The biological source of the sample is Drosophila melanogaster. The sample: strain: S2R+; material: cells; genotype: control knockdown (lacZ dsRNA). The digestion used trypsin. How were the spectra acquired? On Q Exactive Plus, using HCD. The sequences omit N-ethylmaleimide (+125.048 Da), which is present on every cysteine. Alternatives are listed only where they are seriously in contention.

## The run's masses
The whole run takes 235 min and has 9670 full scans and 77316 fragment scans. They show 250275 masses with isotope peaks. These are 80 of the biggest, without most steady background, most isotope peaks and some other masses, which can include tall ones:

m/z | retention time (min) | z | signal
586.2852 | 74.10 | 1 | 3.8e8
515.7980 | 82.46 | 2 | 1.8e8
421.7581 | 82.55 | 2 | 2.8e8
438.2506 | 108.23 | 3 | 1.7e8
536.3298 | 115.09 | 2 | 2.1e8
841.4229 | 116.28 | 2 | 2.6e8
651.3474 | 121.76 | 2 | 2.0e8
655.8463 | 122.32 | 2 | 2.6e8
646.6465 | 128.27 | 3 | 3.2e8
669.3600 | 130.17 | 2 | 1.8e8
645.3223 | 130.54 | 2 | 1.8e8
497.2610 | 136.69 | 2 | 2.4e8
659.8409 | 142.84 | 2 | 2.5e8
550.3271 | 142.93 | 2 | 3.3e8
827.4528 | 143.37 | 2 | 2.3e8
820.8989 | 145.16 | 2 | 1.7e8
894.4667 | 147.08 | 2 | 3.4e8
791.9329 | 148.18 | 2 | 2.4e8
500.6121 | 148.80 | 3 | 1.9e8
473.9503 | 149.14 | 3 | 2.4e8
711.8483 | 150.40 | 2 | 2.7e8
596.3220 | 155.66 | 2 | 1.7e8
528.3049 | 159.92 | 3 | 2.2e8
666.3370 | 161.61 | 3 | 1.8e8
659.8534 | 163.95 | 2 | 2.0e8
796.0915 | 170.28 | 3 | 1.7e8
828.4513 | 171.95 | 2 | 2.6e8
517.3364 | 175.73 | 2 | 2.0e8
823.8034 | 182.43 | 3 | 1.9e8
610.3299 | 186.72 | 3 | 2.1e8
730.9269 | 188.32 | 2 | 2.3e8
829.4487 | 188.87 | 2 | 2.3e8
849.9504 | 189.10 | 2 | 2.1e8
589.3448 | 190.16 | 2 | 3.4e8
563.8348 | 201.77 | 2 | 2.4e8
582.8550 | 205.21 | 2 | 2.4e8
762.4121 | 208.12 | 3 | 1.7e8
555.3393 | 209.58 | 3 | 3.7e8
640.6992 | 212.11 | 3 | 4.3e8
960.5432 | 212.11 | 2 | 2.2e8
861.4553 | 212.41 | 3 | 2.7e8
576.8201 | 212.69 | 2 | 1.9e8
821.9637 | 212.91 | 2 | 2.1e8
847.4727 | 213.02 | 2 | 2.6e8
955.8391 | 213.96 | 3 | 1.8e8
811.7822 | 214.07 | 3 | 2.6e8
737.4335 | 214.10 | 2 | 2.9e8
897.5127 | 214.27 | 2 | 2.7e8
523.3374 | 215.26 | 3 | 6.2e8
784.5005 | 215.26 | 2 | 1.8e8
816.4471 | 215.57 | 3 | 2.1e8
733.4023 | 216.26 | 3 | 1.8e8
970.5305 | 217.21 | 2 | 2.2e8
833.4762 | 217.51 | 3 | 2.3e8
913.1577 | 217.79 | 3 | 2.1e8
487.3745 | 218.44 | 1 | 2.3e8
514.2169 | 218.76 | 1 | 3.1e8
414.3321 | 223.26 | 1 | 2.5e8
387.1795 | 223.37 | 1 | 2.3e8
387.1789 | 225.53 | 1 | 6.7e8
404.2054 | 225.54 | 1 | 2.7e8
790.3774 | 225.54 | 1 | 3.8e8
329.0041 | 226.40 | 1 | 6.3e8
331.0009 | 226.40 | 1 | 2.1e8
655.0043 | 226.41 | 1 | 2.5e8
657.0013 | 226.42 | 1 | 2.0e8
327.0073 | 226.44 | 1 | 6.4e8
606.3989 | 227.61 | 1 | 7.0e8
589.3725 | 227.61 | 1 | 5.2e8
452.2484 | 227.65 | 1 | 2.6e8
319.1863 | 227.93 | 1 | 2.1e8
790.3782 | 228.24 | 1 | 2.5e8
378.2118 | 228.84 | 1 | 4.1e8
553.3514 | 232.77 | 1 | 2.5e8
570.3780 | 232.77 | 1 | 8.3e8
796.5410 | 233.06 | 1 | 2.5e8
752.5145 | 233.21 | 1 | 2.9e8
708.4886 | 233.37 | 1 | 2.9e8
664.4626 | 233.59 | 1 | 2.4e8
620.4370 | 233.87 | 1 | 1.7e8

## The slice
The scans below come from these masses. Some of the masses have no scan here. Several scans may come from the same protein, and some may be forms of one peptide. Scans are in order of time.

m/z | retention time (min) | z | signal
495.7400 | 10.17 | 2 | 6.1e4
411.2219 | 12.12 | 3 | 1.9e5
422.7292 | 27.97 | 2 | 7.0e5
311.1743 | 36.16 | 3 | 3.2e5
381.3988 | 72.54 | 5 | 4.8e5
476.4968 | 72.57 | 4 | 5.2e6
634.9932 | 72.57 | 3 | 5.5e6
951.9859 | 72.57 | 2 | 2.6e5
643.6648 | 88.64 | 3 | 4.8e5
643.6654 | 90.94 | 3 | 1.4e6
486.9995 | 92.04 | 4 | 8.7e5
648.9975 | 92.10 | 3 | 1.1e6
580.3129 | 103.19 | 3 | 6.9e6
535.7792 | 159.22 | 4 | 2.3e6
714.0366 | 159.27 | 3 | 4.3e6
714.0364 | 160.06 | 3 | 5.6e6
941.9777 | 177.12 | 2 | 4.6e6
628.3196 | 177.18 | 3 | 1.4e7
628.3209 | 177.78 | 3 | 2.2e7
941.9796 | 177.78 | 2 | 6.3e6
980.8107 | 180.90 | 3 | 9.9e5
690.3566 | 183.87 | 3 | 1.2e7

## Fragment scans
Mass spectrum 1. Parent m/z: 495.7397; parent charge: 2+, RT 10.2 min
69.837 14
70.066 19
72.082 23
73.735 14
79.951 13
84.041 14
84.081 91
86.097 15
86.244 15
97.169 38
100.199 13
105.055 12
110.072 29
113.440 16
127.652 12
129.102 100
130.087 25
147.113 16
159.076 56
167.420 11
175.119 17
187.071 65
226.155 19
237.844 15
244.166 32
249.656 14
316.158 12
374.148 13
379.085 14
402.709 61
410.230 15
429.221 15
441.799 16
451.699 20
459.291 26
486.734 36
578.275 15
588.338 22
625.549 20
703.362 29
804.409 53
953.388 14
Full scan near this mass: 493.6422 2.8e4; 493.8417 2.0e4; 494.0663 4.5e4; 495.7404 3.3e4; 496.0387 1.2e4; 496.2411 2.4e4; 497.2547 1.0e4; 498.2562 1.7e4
Ions assigned:
Imm-P	70.066
Imm-K-NH3	84.081
y1-H2O	129.102
y1-NH3	130.087
y1	147.113
a2	159.076
b2	187.071
y2-H2O	226.155
y2	244.166
y7++	402.709
y8-H2O++	429.221
y4	459.291
precursor-H2O++	486.734
y5	588.338
y6	703.362
y7	804.409
Candidates, best first:
1. DATDESKPK (99%)

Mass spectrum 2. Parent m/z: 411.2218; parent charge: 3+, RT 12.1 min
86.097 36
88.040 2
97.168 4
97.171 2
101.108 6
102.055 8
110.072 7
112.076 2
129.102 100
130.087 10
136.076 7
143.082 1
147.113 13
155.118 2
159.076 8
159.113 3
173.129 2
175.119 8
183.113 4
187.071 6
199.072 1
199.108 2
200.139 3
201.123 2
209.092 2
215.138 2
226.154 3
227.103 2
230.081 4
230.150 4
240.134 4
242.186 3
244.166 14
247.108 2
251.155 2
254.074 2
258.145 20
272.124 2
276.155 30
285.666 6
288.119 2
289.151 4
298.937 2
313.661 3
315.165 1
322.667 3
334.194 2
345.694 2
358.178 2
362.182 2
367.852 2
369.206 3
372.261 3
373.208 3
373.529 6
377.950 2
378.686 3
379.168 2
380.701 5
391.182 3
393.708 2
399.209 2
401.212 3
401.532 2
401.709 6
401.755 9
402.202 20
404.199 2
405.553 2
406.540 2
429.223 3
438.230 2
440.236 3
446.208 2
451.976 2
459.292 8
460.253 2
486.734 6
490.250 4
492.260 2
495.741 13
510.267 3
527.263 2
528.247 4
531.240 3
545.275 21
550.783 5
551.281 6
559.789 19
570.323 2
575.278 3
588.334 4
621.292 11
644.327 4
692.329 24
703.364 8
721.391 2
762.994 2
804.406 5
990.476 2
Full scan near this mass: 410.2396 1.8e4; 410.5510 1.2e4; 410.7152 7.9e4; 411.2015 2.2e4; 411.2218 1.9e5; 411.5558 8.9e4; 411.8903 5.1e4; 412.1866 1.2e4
Against scan 1, the neutral mass is about 241.18 Da heavier. Shared peaks include scan 1's y1, y2, y4, y5, y6 and y7.
Ions assigned:
Imm-L/I	86.097
Imm-D	88.040
Imm-K	101.108
Imm-E	102.055
y1-H2O	129.102
y1-NH3	130.087
y1	147.113
y2-H2O	226.154
y4++	230.150
b2	242.186
y2	244.166
y5-H2O++	285.666
internal DAT	288.119
b6-H2O++	313.661
internal KDA	315.165
b6++	322.667
y3	372.261
y10+++	373.529
y7-H2O++	393.708
y8-H2O++	429.223
y8++	438.230
y4	459.292
y9-H2O++	486.734
y9++	495.741
y10-H2O++	550.783
y10-NH3++	551.281
y10++	559.789
y5-H2O	570.323
y5	588.334
b6	644.327
y6	703.364
y7	804.406
y9	990.476
Candidates, best first:
1. IKDATDESKPK (99%)

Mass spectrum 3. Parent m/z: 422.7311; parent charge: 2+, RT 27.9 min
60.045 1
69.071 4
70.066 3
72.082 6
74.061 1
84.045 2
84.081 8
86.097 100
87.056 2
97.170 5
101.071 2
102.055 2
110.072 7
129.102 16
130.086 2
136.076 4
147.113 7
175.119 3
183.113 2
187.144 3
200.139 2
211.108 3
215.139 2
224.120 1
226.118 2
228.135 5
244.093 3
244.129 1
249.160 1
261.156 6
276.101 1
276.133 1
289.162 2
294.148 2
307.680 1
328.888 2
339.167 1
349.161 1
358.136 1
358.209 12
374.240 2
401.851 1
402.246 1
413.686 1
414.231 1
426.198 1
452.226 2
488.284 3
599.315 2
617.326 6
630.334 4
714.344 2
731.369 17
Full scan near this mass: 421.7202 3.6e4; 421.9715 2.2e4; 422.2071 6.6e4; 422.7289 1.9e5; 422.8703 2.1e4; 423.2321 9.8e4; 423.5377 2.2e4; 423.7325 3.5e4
Ions assigned:
Imm-E-H2O	84.045
Imm-K-NH3	84.081
Imm-L/I	86.097
Imm-N	87.056
Imm-E	102.055
y1-H2O	129.102
y1-NH3	130.086
y1	147.113
a2	200.139
b2-NH3	211.108
b2	228.135
internal NE	244.093
y2-NH3	244.129
y2	261.156
b3-H2O	339.167
internal NEN	358.136
y3	374.240
y4	488.284
y5-H2O	599.315
y5	617.326
y6-NH3	714.344
y6	731.369
Candidates, best first:
1. INENINK (99%)

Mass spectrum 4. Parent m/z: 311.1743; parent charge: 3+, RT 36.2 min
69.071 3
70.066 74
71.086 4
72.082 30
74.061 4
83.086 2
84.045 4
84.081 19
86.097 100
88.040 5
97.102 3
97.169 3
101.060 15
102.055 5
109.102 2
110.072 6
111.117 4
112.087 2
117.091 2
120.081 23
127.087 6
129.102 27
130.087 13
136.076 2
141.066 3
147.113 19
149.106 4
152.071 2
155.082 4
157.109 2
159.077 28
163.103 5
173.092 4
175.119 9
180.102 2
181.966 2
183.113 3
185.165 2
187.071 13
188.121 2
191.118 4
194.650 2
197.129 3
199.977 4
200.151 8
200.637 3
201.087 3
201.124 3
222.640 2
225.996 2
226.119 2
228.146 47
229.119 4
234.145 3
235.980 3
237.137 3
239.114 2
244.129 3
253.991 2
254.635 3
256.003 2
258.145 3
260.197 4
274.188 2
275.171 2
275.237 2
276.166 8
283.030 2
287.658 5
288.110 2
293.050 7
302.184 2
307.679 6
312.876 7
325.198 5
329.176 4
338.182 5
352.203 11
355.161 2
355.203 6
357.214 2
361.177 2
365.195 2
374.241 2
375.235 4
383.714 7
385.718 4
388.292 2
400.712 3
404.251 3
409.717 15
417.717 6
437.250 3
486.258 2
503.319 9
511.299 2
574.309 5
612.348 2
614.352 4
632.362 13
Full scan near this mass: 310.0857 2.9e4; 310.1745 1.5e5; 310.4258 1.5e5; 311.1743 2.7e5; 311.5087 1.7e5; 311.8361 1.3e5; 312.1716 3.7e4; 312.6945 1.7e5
Ions assigned:
y1++	74.061
Imm-E-H2O	84.045
Imm-K-NH3	84.081
Imm-L/I	86.097
Imm-D	88.040
Imm-E	102.055
y1-H2O	129.102
y1-NH3	130.087
y1	147.113
y3++	194.650
a2	201.124
b2	229.119
y2	260.197
y5-H2O++	307.679
y6++	352.203
internal DKI	357.214
y3	388.292
y7-H2O++	400.712
y7++	409.717
internal EDKI	486.258
y4	503.319
y5-H2O	614.352
y5	632.362
Candidates, best first:
1. LDAEDKIK (99%)

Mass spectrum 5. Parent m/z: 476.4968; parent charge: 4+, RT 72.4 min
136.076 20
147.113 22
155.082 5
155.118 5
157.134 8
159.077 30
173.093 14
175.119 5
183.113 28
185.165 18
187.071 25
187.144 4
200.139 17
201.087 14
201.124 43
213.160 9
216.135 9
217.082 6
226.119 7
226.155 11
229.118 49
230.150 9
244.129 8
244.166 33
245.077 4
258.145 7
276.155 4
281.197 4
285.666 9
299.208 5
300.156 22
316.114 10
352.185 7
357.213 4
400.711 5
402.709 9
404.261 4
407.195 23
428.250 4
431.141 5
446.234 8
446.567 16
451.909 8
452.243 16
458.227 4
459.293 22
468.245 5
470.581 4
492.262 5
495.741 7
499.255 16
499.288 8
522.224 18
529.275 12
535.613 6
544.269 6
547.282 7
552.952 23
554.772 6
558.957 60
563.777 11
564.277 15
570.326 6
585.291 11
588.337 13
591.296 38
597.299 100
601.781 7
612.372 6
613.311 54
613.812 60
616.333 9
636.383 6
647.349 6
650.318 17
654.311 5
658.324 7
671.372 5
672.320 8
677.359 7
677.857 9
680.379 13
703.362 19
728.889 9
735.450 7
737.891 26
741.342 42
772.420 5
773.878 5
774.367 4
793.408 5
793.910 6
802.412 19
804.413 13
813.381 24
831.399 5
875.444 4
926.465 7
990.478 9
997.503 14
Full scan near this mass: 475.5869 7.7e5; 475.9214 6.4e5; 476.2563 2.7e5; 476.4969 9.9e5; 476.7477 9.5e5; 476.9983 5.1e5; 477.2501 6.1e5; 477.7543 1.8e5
Relative to scan 2, the neutral mass is about 671.31 Da heavier. The peaks in common include scan 2's y2, y4, y4++, y5, y6, y7, y9 and y9++. Shifted by that mass, divided by the ion's charge: that scan's b6++ to 658.324 (b12++ here), y10+++ to 597.299 (y16+++ here).
Ions assigned:
y1	147.113
internal AT-H2O	155.082
internal DA-CO	159.077
internal AT	173.093
internal DA	187.071
internal AE	201.087
a2	201.124
internal SK	216.135
internal TD	217.082
y2-H2O	226.155
b2	229.118
y4++	230.150
internal DK	244.129
y2	244.166
internal ED	245.077
y5-H2O++	285.666
b3	300.156
internal DAE	316.114
y6++	352.185
internal DKI	357.213
y7++	402.709
internal IKDA	428.250
internal DAED	431.141
y4	459.293
y13+++	492.262
y9++	495.741
y15+++	558.957
y5-H2O	570.326
y5	588.337
y16+++	597.299
y11++	616.333
b6-H2O	654.311
b12++	658.324
y12-H2O++	671.372
b6	672.320
y12++	680.379
y6	703.362
y13-H2O++	728.889
y13++	737.891
y14-H2O++	793.408
y14-H2O++ iso1	793.910
y14++	802.412
y7	804.413
y8	875.444
y9	990.478
Candidates, best first:
1. LDAEDKIKDATDESKPK (99%)

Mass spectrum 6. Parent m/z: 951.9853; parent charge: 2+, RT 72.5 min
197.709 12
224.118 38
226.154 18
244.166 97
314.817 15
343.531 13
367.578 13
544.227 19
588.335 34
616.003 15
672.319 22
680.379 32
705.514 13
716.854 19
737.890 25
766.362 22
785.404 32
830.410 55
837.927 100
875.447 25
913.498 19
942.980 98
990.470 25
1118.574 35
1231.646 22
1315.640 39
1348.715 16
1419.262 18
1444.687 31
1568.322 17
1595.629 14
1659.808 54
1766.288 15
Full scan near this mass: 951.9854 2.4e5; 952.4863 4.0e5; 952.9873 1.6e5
The same neutral mass as scan 5, at another charge and at about the same time. Shared peaks include that scan's b6, y2, y5, y8, y9, y12++ and y13++.
Ions assigned:
y2-H2O	226.154
y2	244.166
b5	544.227
y5	588.335
b6	672.319
y12++	680.379
y13++	737.890
b14++	766.362
b7	785.404
b15++	830.410
y15++	837.927
y8	875.447
b8	913.498
precursor-H2O++	942.980
y9	990.470
y10	1118.574
y11	1231.646
b12	1315.640
b13	1444.687
b15	1659.808
Candidates, best first:
1. LDAEDKIKDATDESKPK (99%)

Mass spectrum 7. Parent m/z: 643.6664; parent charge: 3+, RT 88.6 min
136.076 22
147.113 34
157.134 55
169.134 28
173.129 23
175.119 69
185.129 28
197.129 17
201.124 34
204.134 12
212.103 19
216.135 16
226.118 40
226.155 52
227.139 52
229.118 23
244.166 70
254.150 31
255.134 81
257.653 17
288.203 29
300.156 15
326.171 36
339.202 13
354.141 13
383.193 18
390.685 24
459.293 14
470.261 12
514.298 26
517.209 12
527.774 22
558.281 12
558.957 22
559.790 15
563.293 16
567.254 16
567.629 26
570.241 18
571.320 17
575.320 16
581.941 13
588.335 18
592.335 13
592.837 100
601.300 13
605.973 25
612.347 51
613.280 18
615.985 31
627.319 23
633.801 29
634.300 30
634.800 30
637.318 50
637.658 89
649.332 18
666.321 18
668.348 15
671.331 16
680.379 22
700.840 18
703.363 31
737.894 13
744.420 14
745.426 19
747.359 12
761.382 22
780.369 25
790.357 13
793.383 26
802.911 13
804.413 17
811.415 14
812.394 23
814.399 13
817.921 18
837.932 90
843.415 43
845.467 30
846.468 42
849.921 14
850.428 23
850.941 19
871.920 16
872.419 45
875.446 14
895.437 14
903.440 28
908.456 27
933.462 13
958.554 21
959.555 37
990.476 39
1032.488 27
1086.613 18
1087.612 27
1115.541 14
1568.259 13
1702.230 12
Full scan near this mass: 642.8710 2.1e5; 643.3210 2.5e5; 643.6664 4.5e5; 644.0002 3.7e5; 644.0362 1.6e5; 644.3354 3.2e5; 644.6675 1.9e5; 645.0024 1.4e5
Against scan 5, this peptide measures about 26.02 Da heavier. Shared peaks include that scan's y5, y6, y7, y8, y9, y12++, y13++ and y15+++. Shifted by that mass, divided by the ion's charge: that scan's b2 to 255.134, b3 to 326.171, b12++ to 671.331.
Ions assigned:
y1	147.113
y2-H2O	226.155
a2	227.139
y2	244.166
b2	255.134
b3	326.171
y4	459.293
b8++	470.261
b9++	527.774
y15+++	558.957
y10++	559.790
b10++	563.293
b5	570.241
y5	588.335
precursor-H2O+++	637.658
b12++	671.331
y12++	680.379
y6	703.363
y13++	737.894
y7	804.413
b7	811.415
y15++	837.932
b15++	843.415
y8	875.446
y16++	895.437
y9	990.476
Candidates, best first:
1. (+26)-LDAEDKIKDATDESKPK (80%)

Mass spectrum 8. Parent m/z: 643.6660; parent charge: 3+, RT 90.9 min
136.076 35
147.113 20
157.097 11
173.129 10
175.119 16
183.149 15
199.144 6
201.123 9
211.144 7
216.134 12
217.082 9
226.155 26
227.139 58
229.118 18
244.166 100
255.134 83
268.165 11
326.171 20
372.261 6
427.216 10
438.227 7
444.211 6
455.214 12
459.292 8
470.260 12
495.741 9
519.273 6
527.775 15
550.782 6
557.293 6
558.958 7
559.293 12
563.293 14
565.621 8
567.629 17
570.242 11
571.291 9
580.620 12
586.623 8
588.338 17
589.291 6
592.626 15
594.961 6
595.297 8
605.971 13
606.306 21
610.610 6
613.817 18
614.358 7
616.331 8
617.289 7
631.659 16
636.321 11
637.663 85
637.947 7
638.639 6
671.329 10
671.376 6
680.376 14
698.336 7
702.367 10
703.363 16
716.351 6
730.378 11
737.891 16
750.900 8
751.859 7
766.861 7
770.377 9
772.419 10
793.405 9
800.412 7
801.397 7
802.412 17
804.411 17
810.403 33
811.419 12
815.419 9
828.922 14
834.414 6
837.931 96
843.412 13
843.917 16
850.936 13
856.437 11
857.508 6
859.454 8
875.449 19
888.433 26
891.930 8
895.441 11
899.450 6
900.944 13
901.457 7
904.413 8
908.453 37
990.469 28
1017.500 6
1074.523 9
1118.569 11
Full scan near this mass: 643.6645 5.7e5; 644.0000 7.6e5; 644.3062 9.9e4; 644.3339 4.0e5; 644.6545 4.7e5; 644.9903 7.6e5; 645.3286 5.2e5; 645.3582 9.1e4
Relative to scan 5, the neutral mass is about 26.02 Da heavier. Shared peaks include scan 5's y8, y9, y9++, y11++, y12++, y13++, y14++ and y15+++. Moved by the same mass, divided by the ion's charge: that scan's b2 to 255.134, b3 to 326.171, b6 to 698.336, b12++ to 671.329.
Ions assigned:
y1	147.113
internal SK	216.134
internal TD	217.082
y2-H2O	226.155
a2	227.139
y2	244.166
b2	255.134
b3	326.171
y3	372.261
a4	427.216
y8++	438.227
internal AEDK	444.211
b4	455.214
y4	459.292
b8++	470.260
y9++	495.741
b9++	527.775
y10-H2O++	550.782
y15+++	558.958
y15+++ iso1	559.293
b10++	563.293
b5	570.242
y5	588.338
b11++	613.817
y11++	616.331
precursor-H2O+++	637.663
b12++	671.329
y12-H2O++	671.376
y12++	680.376
b6	698.336
y6	703.363
y13++	737.891
b7-H2O	793.405
y14++	802.412
y7	804.411
b7	811.419
y15-H2O++	828.922
b15-H2O++	834.414
y15++	837.931
b15++	843.412
b15++ iso1	843.917
y8	875.449
y16++	895.441
y9	990.469
y10	1118.569
Candidates, best first:
1. (+26)-LDAEDKIKDATDESKPK (75%)

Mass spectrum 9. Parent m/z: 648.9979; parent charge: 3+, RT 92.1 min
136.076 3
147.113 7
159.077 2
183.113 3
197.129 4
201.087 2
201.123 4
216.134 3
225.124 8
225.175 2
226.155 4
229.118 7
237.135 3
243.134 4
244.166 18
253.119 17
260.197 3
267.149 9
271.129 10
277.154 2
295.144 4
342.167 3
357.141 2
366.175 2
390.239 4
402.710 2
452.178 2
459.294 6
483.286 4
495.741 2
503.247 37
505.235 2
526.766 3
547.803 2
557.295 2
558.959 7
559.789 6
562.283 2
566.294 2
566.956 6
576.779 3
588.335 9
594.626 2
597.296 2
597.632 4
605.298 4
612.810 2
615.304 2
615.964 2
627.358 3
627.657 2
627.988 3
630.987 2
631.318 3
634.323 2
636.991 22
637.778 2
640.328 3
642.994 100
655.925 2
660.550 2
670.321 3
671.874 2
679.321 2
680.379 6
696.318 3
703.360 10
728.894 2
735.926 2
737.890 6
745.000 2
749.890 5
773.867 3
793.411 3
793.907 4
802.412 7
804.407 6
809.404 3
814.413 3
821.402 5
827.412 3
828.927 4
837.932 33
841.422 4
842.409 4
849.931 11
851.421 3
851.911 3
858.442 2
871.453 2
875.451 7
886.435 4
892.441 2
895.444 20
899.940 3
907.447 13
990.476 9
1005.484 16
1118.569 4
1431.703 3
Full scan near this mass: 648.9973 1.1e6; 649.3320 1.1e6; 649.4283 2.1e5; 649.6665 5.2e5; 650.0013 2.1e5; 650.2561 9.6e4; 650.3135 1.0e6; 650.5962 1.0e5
Relative to scan 5, the neutral mass is about 42.01 Da heavier. Recurring here: scan 5's y8, y9, y9++, y12++, y13++, y14++, y15+++ and y16+++. Moved by the same mass: scan 5's b2 to 271.129, b3 to 342.167.
Ions assigned:
y1	147.113
internal AE	201.087
internal SK	216.134
y2-H2O	226.155
a2	243.134
y2	244.166
b2-H2O	253.119
b2	271.129
b3	342.167
y7++	402.710
y4	459.294
y9++	495.741
b9-H2O++	526.766
y15+++	558.959
y10++	559.789
b10-H2O++	562.283
y5	588.335
y16+++	597.296
y16+++ iso1	597.632
b11-H2O++	612.810
precursor-H2O+++	642.994
b12-H2O++	670.321
y12++	680.379
b6-H2O	696.318
y6	703.360
y13++	737.890
y14-H2O++	793.411
y14-NH3++	793.907
y14++	802.412
y7	804.407
b7-H2O	809.404
b7	827.412
y15-H2O++	828.927
y15++	837.932
b15-H2O++	842.409
b15++	851.421
y8	875.451
y16-H2O++	886.435
y16++	895.444
b16++	899.940
y9	990.476
y10	1118.569
Candidates, best first:
1. (ac)-LDAEDKIKDATDESKPK (85%)

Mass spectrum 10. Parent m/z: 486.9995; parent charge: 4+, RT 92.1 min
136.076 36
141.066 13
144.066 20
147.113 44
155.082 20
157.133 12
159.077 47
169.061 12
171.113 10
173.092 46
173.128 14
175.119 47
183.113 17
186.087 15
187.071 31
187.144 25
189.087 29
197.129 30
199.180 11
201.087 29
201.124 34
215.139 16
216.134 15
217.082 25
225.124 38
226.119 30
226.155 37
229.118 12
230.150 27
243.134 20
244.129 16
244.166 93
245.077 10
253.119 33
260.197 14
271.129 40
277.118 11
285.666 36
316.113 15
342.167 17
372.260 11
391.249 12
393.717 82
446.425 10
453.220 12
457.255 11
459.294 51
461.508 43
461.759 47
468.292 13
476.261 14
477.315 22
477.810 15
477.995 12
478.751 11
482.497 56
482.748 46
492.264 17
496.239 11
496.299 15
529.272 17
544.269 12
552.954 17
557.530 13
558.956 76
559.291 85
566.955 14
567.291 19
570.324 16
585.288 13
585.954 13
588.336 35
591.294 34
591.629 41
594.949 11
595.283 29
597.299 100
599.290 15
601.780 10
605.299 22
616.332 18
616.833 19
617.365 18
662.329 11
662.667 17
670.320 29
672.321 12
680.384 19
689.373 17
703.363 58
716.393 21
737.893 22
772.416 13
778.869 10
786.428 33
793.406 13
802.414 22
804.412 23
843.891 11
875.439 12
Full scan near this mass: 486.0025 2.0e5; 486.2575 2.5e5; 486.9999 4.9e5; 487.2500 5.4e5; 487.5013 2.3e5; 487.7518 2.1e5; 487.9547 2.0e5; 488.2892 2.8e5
The same neutral mass as scan 9, at another charge and at about the same time. Shared peaks include that scan's y6, y7, y8, y12++, y13++, y14++, y15+++ and y16+++.
Ions assigned:
y1	147.113
y2-H2O	226.155
y4++	230.150
a2	243.134
y2	244.166
b2-H2O	253.119
b2	271.129
y5-H2O++	285.666
internal DAE	316.113
b3	342.167
y3	372.260
b12+++	453.220
y4	459.294
precursor-H2O++++	482.497
precursor-NH3++++	482.748
y13+++	492.264
b13+++	496.239
y15+++	558.956
y15+++ iso1	559.291
y5-H2O	570.324
y5	588.336
y16+++	597.299
y11++	616.332
y11++ iso1	616.833
b12-H2O++	670.320
y12++	680.384
y6	703.363
y13++	737.893
y14-H2O++	793.406
y14++	802.414
y7	804.412
y8	875.439
Candidates, best first:
1. (ac)-LDAEDKIKDATDESKPK (80%)

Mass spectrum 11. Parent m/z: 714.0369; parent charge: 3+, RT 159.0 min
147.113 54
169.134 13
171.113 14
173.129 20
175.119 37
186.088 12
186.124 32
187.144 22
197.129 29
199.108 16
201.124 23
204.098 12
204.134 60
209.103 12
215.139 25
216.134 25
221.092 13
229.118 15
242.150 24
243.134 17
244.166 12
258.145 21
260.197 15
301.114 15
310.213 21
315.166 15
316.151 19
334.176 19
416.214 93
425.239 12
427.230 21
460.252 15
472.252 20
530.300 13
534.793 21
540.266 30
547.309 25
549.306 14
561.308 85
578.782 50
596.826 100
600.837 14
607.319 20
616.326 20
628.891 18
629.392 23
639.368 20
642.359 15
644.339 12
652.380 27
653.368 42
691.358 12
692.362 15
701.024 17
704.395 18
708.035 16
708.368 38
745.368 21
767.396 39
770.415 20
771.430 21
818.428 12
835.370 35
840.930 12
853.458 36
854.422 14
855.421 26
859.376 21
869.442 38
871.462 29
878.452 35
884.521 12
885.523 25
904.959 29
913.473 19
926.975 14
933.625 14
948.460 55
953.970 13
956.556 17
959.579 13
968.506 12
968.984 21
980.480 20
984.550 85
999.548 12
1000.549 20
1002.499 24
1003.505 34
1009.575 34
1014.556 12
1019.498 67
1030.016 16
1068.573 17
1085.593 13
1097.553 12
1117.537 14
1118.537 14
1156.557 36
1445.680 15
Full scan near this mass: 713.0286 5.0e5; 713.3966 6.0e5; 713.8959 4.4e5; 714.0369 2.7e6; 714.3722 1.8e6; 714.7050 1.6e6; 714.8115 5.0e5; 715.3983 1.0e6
Ions assigned:
y1	147.113
internal GL	171.113
internal QG	186.088
y2-H2O	186.124
internal TL-CO	187.144
internal TL-H2O	197.129
y2	204.134
internal HA	209.103
internal TL	215.139
internal LQ	242.150
y3-NH3	315.166
b8-H2O++	427.230
y5	460.252
b4	472.252
b10++	561.308
y10++	578.782
b11++	596.826
y6	607.319
b6	642.359
b12++	653.368
precursor-H2O+++	708.035
precursor-NH3+++	708.368
b13++	767.396
b7	770.415
y7	835.370
b14++	840.930
b8-H2O	853.458
b15++	869.442
b8	871.462
b16++	904.959
y8	948.460
a9	956.556
b17++	968.984
b9	984.550
y9	1019.498
y10	1156.557
Candidates, best first:
1. TRVDGLQTLHAICFGAQGK (99%)

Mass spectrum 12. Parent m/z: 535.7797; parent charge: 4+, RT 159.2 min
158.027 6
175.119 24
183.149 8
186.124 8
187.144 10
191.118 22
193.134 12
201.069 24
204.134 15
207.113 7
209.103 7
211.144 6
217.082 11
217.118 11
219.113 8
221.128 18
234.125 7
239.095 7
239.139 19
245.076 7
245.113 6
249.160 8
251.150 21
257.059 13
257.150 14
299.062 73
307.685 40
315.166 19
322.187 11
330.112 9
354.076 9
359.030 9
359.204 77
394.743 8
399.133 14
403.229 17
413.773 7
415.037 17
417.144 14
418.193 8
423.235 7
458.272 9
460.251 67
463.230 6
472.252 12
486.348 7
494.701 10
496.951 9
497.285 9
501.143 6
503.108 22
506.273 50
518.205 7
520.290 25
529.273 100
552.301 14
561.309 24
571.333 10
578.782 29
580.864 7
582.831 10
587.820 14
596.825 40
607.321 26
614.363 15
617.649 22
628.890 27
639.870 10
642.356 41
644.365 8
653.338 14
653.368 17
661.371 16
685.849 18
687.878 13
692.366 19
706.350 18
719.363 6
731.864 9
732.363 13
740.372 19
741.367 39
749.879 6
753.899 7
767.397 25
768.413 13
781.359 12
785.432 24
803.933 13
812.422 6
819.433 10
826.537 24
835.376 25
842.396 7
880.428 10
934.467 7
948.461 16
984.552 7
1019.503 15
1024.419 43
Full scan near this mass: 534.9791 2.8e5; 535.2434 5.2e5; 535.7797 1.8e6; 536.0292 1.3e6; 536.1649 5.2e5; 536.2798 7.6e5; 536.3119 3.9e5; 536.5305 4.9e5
The same neutral mass as scan 11, at another charge and at about the same time. Recurring here: scan 11's b13++, y2, y5, y6, y7, y8, y9 and y10++.
Ions assigned:
y2-H2O	186.124
y2	204.134
y3-NH3	315.166
internal LHA	322.187
y4	403.229
y7++	418.193
internal TLHA	423.235
y5	460.251
b4	472.252
b5	529.273
b10-H2O++	552.301
b10++	561.309
y10++	578.782
b11-H2O++	587.820
b11++	596.825
y6	607.321
a6	614.363
b6	642.356
b12-H2O++	644.365
b12++	653.368
y12++	685.849
y13-NH3++	741.367
y13++	749.879
b13++	767.397
y7	835.376
y8	948.461
b9	984.552
y9	1019.503
Candidates, best first:
1. TRVDGLQTLHAICFGAQGK (99%)
Probably mixed in: CTSFFPSR [z=2] - y1 175.119, b2 330.112, y3 359.204, b3 417.144, y4 506.273, y5 653.338, y6 740.372

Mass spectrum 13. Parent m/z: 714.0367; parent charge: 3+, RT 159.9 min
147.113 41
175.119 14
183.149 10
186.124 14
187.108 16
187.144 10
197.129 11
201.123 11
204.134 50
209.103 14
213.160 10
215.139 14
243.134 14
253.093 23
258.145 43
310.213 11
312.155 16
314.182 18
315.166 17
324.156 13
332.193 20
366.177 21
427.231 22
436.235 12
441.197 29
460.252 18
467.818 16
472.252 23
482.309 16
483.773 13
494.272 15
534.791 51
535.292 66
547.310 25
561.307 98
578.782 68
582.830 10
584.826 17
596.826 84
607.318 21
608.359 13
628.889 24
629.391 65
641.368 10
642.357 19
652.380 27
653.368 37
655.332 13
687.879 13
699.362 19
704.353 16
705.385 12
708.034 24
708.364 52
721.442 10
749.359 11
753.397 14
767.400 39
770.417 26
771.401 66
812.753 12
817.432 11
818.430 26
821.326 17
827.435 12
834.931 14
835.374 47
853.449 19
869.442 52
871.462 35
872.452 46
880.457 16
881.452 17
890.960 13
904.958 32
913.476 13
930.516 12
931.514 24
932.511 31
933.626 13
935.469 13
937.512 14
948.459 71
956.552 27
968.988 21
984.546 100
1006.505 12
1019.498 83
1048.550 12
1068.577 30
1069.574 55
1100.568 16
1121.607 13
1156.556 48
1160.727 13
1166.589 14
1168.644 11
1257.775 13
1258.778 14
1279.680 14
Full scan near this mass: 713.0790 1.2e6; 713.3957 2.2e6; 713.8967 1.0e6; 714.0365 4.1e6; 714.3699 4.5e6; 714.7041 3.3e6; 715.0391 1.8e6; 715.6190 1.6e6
The same precursor as scan 11. Recurring here: that scan's y2, y5, y6, y7, y8, y9, y10 and y10++.
Ions assigned:
y1	147.113
y2-H2O	186.124
y2-NH3	187.108
internal TL-CO	187.144
internal TL-H2O	197.129
y2	204.134
internal HA	209.103
internal TL	215.139
y3-H2O	314.182
y3-NH3	315.166
y3	332.193
b8-H2O++	427.231
b8++	436.235
y5	460.252
b4	472.252
b9-H2O++	483.773
b10++	561.307
y10++	578.782
b11++	596.826
y6	607.318
b6	642.357
b12++	653.368
precursor-H2O+++	708.034
precursor-NH3+++	708.364
b13++	767.400
b7	770.417
y15++	834.931
y7	835.374
b8-H2O	853.449
b15++	869.442
b8	871.462
b16++	904.958
y8	948.459
a9	956.552
b17++	968.988
b9	984.546
y9	1019.498
b10	1121.607
y10	1156.556
Candidates, best first:
1. TRVDGLQTLHAICFGAQGK (99%)

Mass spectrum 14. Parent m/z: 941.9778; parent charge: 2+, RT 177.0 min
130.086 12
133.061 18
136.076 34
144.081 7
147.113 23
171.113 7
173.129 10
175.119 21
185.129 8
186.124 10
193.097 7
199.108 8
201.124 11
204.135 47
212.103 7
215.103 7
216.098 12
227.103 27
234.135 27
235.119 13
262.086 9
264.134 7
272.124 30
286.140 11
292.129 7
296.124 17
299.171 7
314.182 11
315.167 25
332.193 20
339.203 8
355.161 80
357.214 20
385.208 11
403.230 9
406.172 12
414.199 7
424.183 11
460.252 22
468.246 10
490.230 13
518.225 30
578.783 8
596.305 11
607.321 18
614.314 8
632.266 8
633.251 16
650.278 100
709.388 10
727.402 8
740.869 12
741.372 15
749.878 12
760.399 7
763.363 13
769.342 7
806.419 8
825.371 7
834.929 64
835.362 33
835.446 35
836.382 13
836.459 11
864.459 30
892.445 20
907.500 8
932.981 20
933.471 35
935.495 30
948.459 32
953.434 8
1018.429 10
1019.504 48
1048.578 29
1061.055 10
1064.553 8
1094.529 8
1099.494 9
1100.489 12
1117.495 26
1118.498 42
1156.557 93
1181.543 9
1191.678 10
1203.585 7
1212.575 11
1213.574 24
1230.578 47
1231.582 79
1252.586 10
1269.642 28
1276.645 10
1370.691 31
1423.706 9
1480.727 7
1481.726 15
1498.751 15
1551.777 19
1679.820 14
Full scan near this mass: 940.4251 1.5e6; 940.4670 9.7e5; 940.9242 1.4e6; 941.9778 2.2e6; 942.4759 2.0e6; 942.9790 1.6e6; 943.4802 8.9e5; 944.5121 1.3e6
Relative to scan 13, this peptide measures about 257.15 Da lighter. Recurring here: that scan's y3, y5, y6, y8, y9, y10, y10++ and y15++. Moved by the same mass: that scan's b4 to 215.103 (b2 here), b6 to 385.208 (b4 here), b8 to 614.314 (b6 here), b9 to 727.402 (b7 here), b10 to 864.459 (b8 here).
Ions assigned:
y1-NH3	130.086
y1	147.113
internal GL	171.113
internal AI	185.129
y2-H2O	186.124
y2	204.135
b2	215.103
b3	272.124
internal DGL	286.140
internal GLQ	299.171
y3-H2O	314.182
y3-NH3	315.167
y3	332.193
a4	357.214
b4	385.208
y4	403.230
internal DGLQ	414.199
y5	460.252
y10++	578.783
b6-H2O	596.305
y6	607.321
b6	614.314
b7-H2O	709.388
b7	727.402
b13++	740.869
b13++ iso1	741.372
y13++	749.878
y14++	806.419
y15++	834.929
a8	836.459
b8	864.459
y16++	892.445
a9	907.500
precursor-H2O++	932.981
precursor-NH3++	933.471
b9	935.495
y8	948.459
y9	1019.504
b10	1048.578
y10	1156.557
y11	1269.642
b11	1276.645
y12	1370.691
b12	1423.706
b13	1480.727
y13-NH3	1481.726
y13	1498.751
b14	1551.777
b15	1679.820
Candidates, best first:
1. VDGLQTLHAICFGAQGK (99%)

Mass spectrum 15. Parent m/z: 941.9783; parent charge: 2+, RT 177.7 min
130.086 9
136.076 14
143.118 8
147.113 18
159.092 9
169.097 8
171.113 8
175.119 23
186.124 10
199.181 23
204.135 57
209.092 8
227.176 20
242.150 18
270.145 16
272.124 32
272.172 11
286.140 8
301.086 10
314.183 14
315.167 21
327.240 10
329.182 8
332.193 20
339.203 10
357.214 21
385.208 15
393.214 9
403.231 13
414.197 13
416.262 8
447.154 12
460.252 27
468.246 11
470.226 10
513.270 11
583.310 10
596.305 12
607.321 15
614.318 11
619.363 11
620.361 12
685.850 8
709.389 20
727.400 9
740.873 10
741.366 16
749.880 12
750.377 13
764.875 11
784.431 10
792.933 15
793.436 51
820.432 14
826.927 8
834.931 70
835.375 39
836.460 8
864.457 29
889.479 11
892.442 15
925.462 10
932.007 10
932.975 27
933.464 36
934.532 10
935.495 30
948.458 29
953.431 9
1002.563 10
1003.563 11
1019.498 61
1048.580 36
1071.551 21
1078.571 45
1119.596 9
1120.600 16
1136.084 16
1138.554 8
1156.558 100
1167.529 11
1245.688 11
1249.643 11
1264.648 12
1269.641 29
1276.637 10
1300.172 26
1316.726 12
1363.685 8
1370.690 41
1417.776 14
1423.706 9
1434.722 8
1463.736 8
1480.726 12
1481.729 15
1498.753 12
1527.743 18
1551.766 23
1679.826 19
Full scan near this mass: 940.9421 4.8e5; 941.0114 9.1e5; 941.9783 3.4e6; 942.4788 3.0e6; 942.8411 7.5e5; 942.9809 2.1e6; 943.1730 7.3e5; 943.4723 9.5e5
The same precursor as scan 14. The peaks in common include that scan's y9, y10, y11, y12, y13, y13++, y15++ and y16++.
Ions assigned:
y1-NH3	130.086
internal GL-CO	143.118
y1	147.113
internal GL	171.113
y2-H2O	186.124
y2	204.135
internal LQ	242.150
b3	272.124
internal DGL	286.140
y3-H2O	314.183
y3-NH3	315.167
y3	332.193
a4	357.214
b4	385.208
y4	403.231
internal DGLQ	414.197
y5	460.252
b9++	468.246
b5	513.270
b6-H2O	596.305
y6	607.321
b6	614.318
y12++	685.850
b7-H2O	709.389
b7	727.400
b13++	740.873
y13-NH3++	741.366
y13++	749.880
y13++ iso1	750.377
y15++	834.931
y7	835.375
a8	836.460
b8	864.457
y16++	892.442
precursor-H2O++	932.975
precursor-NH3++	933.464
b9	935.495
y8	948.458
y9	1019.498
b10	1048.580
y10	1156.558
y11	1269.641
b11	1276.637
y12	1370.690
b12	1423.706
b13	1480.726
y13-NH3	1481.729
y13	1498.753
b14	1551.766
b15	1679.826
Candidates, best first:
1. VDGLQTLHAICFGAQGK (99%)

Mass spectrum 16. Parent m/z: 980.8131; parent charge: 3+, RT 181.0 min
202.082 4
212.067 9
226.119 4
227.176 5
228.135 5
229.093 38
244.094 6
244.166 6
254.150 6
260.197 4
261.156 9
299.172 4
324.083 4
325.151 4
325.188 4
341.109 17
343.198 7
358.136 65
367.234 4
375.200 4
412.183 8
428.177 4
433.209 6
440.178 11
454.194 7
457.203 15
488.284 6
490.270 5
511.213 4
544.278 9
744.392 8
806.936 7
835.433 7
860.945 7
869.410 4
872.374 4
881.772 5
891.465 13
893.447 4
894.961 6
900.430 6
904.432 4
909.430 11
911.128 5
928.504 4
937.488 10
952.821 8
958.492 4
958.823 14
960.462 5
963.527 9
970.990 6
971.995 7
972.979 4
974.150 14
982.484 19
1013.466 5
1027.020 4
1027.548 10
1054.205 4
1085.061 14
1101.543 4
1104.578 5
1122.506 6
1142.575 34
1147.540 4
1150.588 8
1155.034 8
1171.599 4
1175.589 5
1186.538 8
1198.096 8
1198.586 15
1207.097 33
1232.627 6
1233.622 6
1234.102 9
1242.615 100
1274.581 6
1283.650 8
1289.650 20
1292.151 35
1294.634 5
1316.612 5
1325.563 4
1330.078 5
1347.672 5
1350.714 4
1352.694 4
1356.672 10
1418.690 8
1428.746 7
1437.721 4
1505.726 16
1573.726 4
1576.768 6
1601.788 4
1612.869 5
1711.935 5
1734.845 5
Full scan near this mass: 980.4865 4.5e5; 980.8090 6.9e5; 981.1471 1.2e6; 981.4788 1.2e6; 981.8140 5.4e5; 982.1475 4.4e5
Ions assigned:
b2-NH3	212.067
internal IN	228.135
b2	229.093
internal NE	244.094
y2	261.156
b3-NH3	341.109
b3	358.136
b4-NH3	440.178
b4	457.203
y4	488.284
b5-NH3	511.213
y14++	806.936
y18++	1027.548
y19++	1085.061
y20++	1142.575
y21-H2O++	1198.096
y21-NH3++	1198.586
y21++	1207.097
y22-NH3++	1234.102
y22++	1242.615
y23++	1292.151
y24-H2O++	1347.672
y24++	1356.672
y12	1428.746
y14	1612.869
y15	1711.935
Candidates, best first:
1. NNEVAEDDENVVALAEIDRINENINK (90%)

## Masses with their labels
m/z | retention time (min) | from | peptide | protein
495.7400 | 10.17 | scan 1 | DATDESKPK | Dek
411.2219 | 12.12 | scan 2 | IKDATDESKPK | Dek
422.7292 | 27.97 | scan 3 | INENINK | Dek
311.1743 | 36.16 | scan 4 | LDAEDKIK | Dek
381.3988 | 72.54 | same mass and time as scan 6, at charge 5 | LDAEDKIKDATDESKPK | Dek
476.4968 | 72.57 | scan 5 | LDAEDKIKDATDESKPK | Dek
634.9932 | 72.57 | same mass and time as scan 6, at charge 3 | LDAEDKIKDATDESKPK | Dek
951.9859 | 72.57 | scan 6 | LDAEDKIKDATDESKPK | Dek
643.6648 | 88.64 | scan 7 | (+26)-LDAEDKIKDATDESKPK (uncertain) | Dek, if the peptide is right
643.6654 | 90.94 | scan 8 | (+26)-LDAEDKIKDATDESKPK (uncertain) | Dek, if the peptide is right
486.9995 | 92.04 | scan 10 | (ac)-LDAEDKIKDATDESKPK (uncertain) | Dek, if the peptide is right
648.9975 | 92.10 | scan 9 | (ac)-LDAEDKIKDATDESKPK | Dek
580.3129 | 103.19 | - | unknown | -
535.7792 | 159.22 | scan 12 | TRVDGLQTLHAICFGAQGK | Dek
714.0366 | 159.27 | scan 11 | TRVDGLQTLHAICFGAQGK | Dek
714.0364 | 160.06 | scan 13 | TRVDGLQTLHAICFGAQGK | Dek
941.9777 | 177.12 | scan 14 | VDGLQTLHAICFGAQGK | Dek
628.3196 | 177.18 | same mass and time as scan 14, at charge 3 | VDGLQTLHAICFGAQGK | Dek
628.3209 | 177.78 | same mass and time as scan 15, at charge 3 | VDGLQTLHAICFGAQGK | Dek
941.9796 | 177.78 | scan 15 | VDGLQTLHAICFGAQGK | Dek
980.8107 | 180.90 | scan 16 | NNEVAEDDENVVALAEIDRINENINK | Dek
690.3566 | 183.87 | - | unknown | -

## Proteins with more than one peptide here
- Scans 1, 2, 3, 4, 5, 6, 9, 11, 12, 13, 14, 15 and 16: 8 peptides of Protein DEK (Dek, Q8T0D3). These scans cover residues 150-166 and 214-258 of its 669 residues. Scans 7, 8 and 10 may belong here too.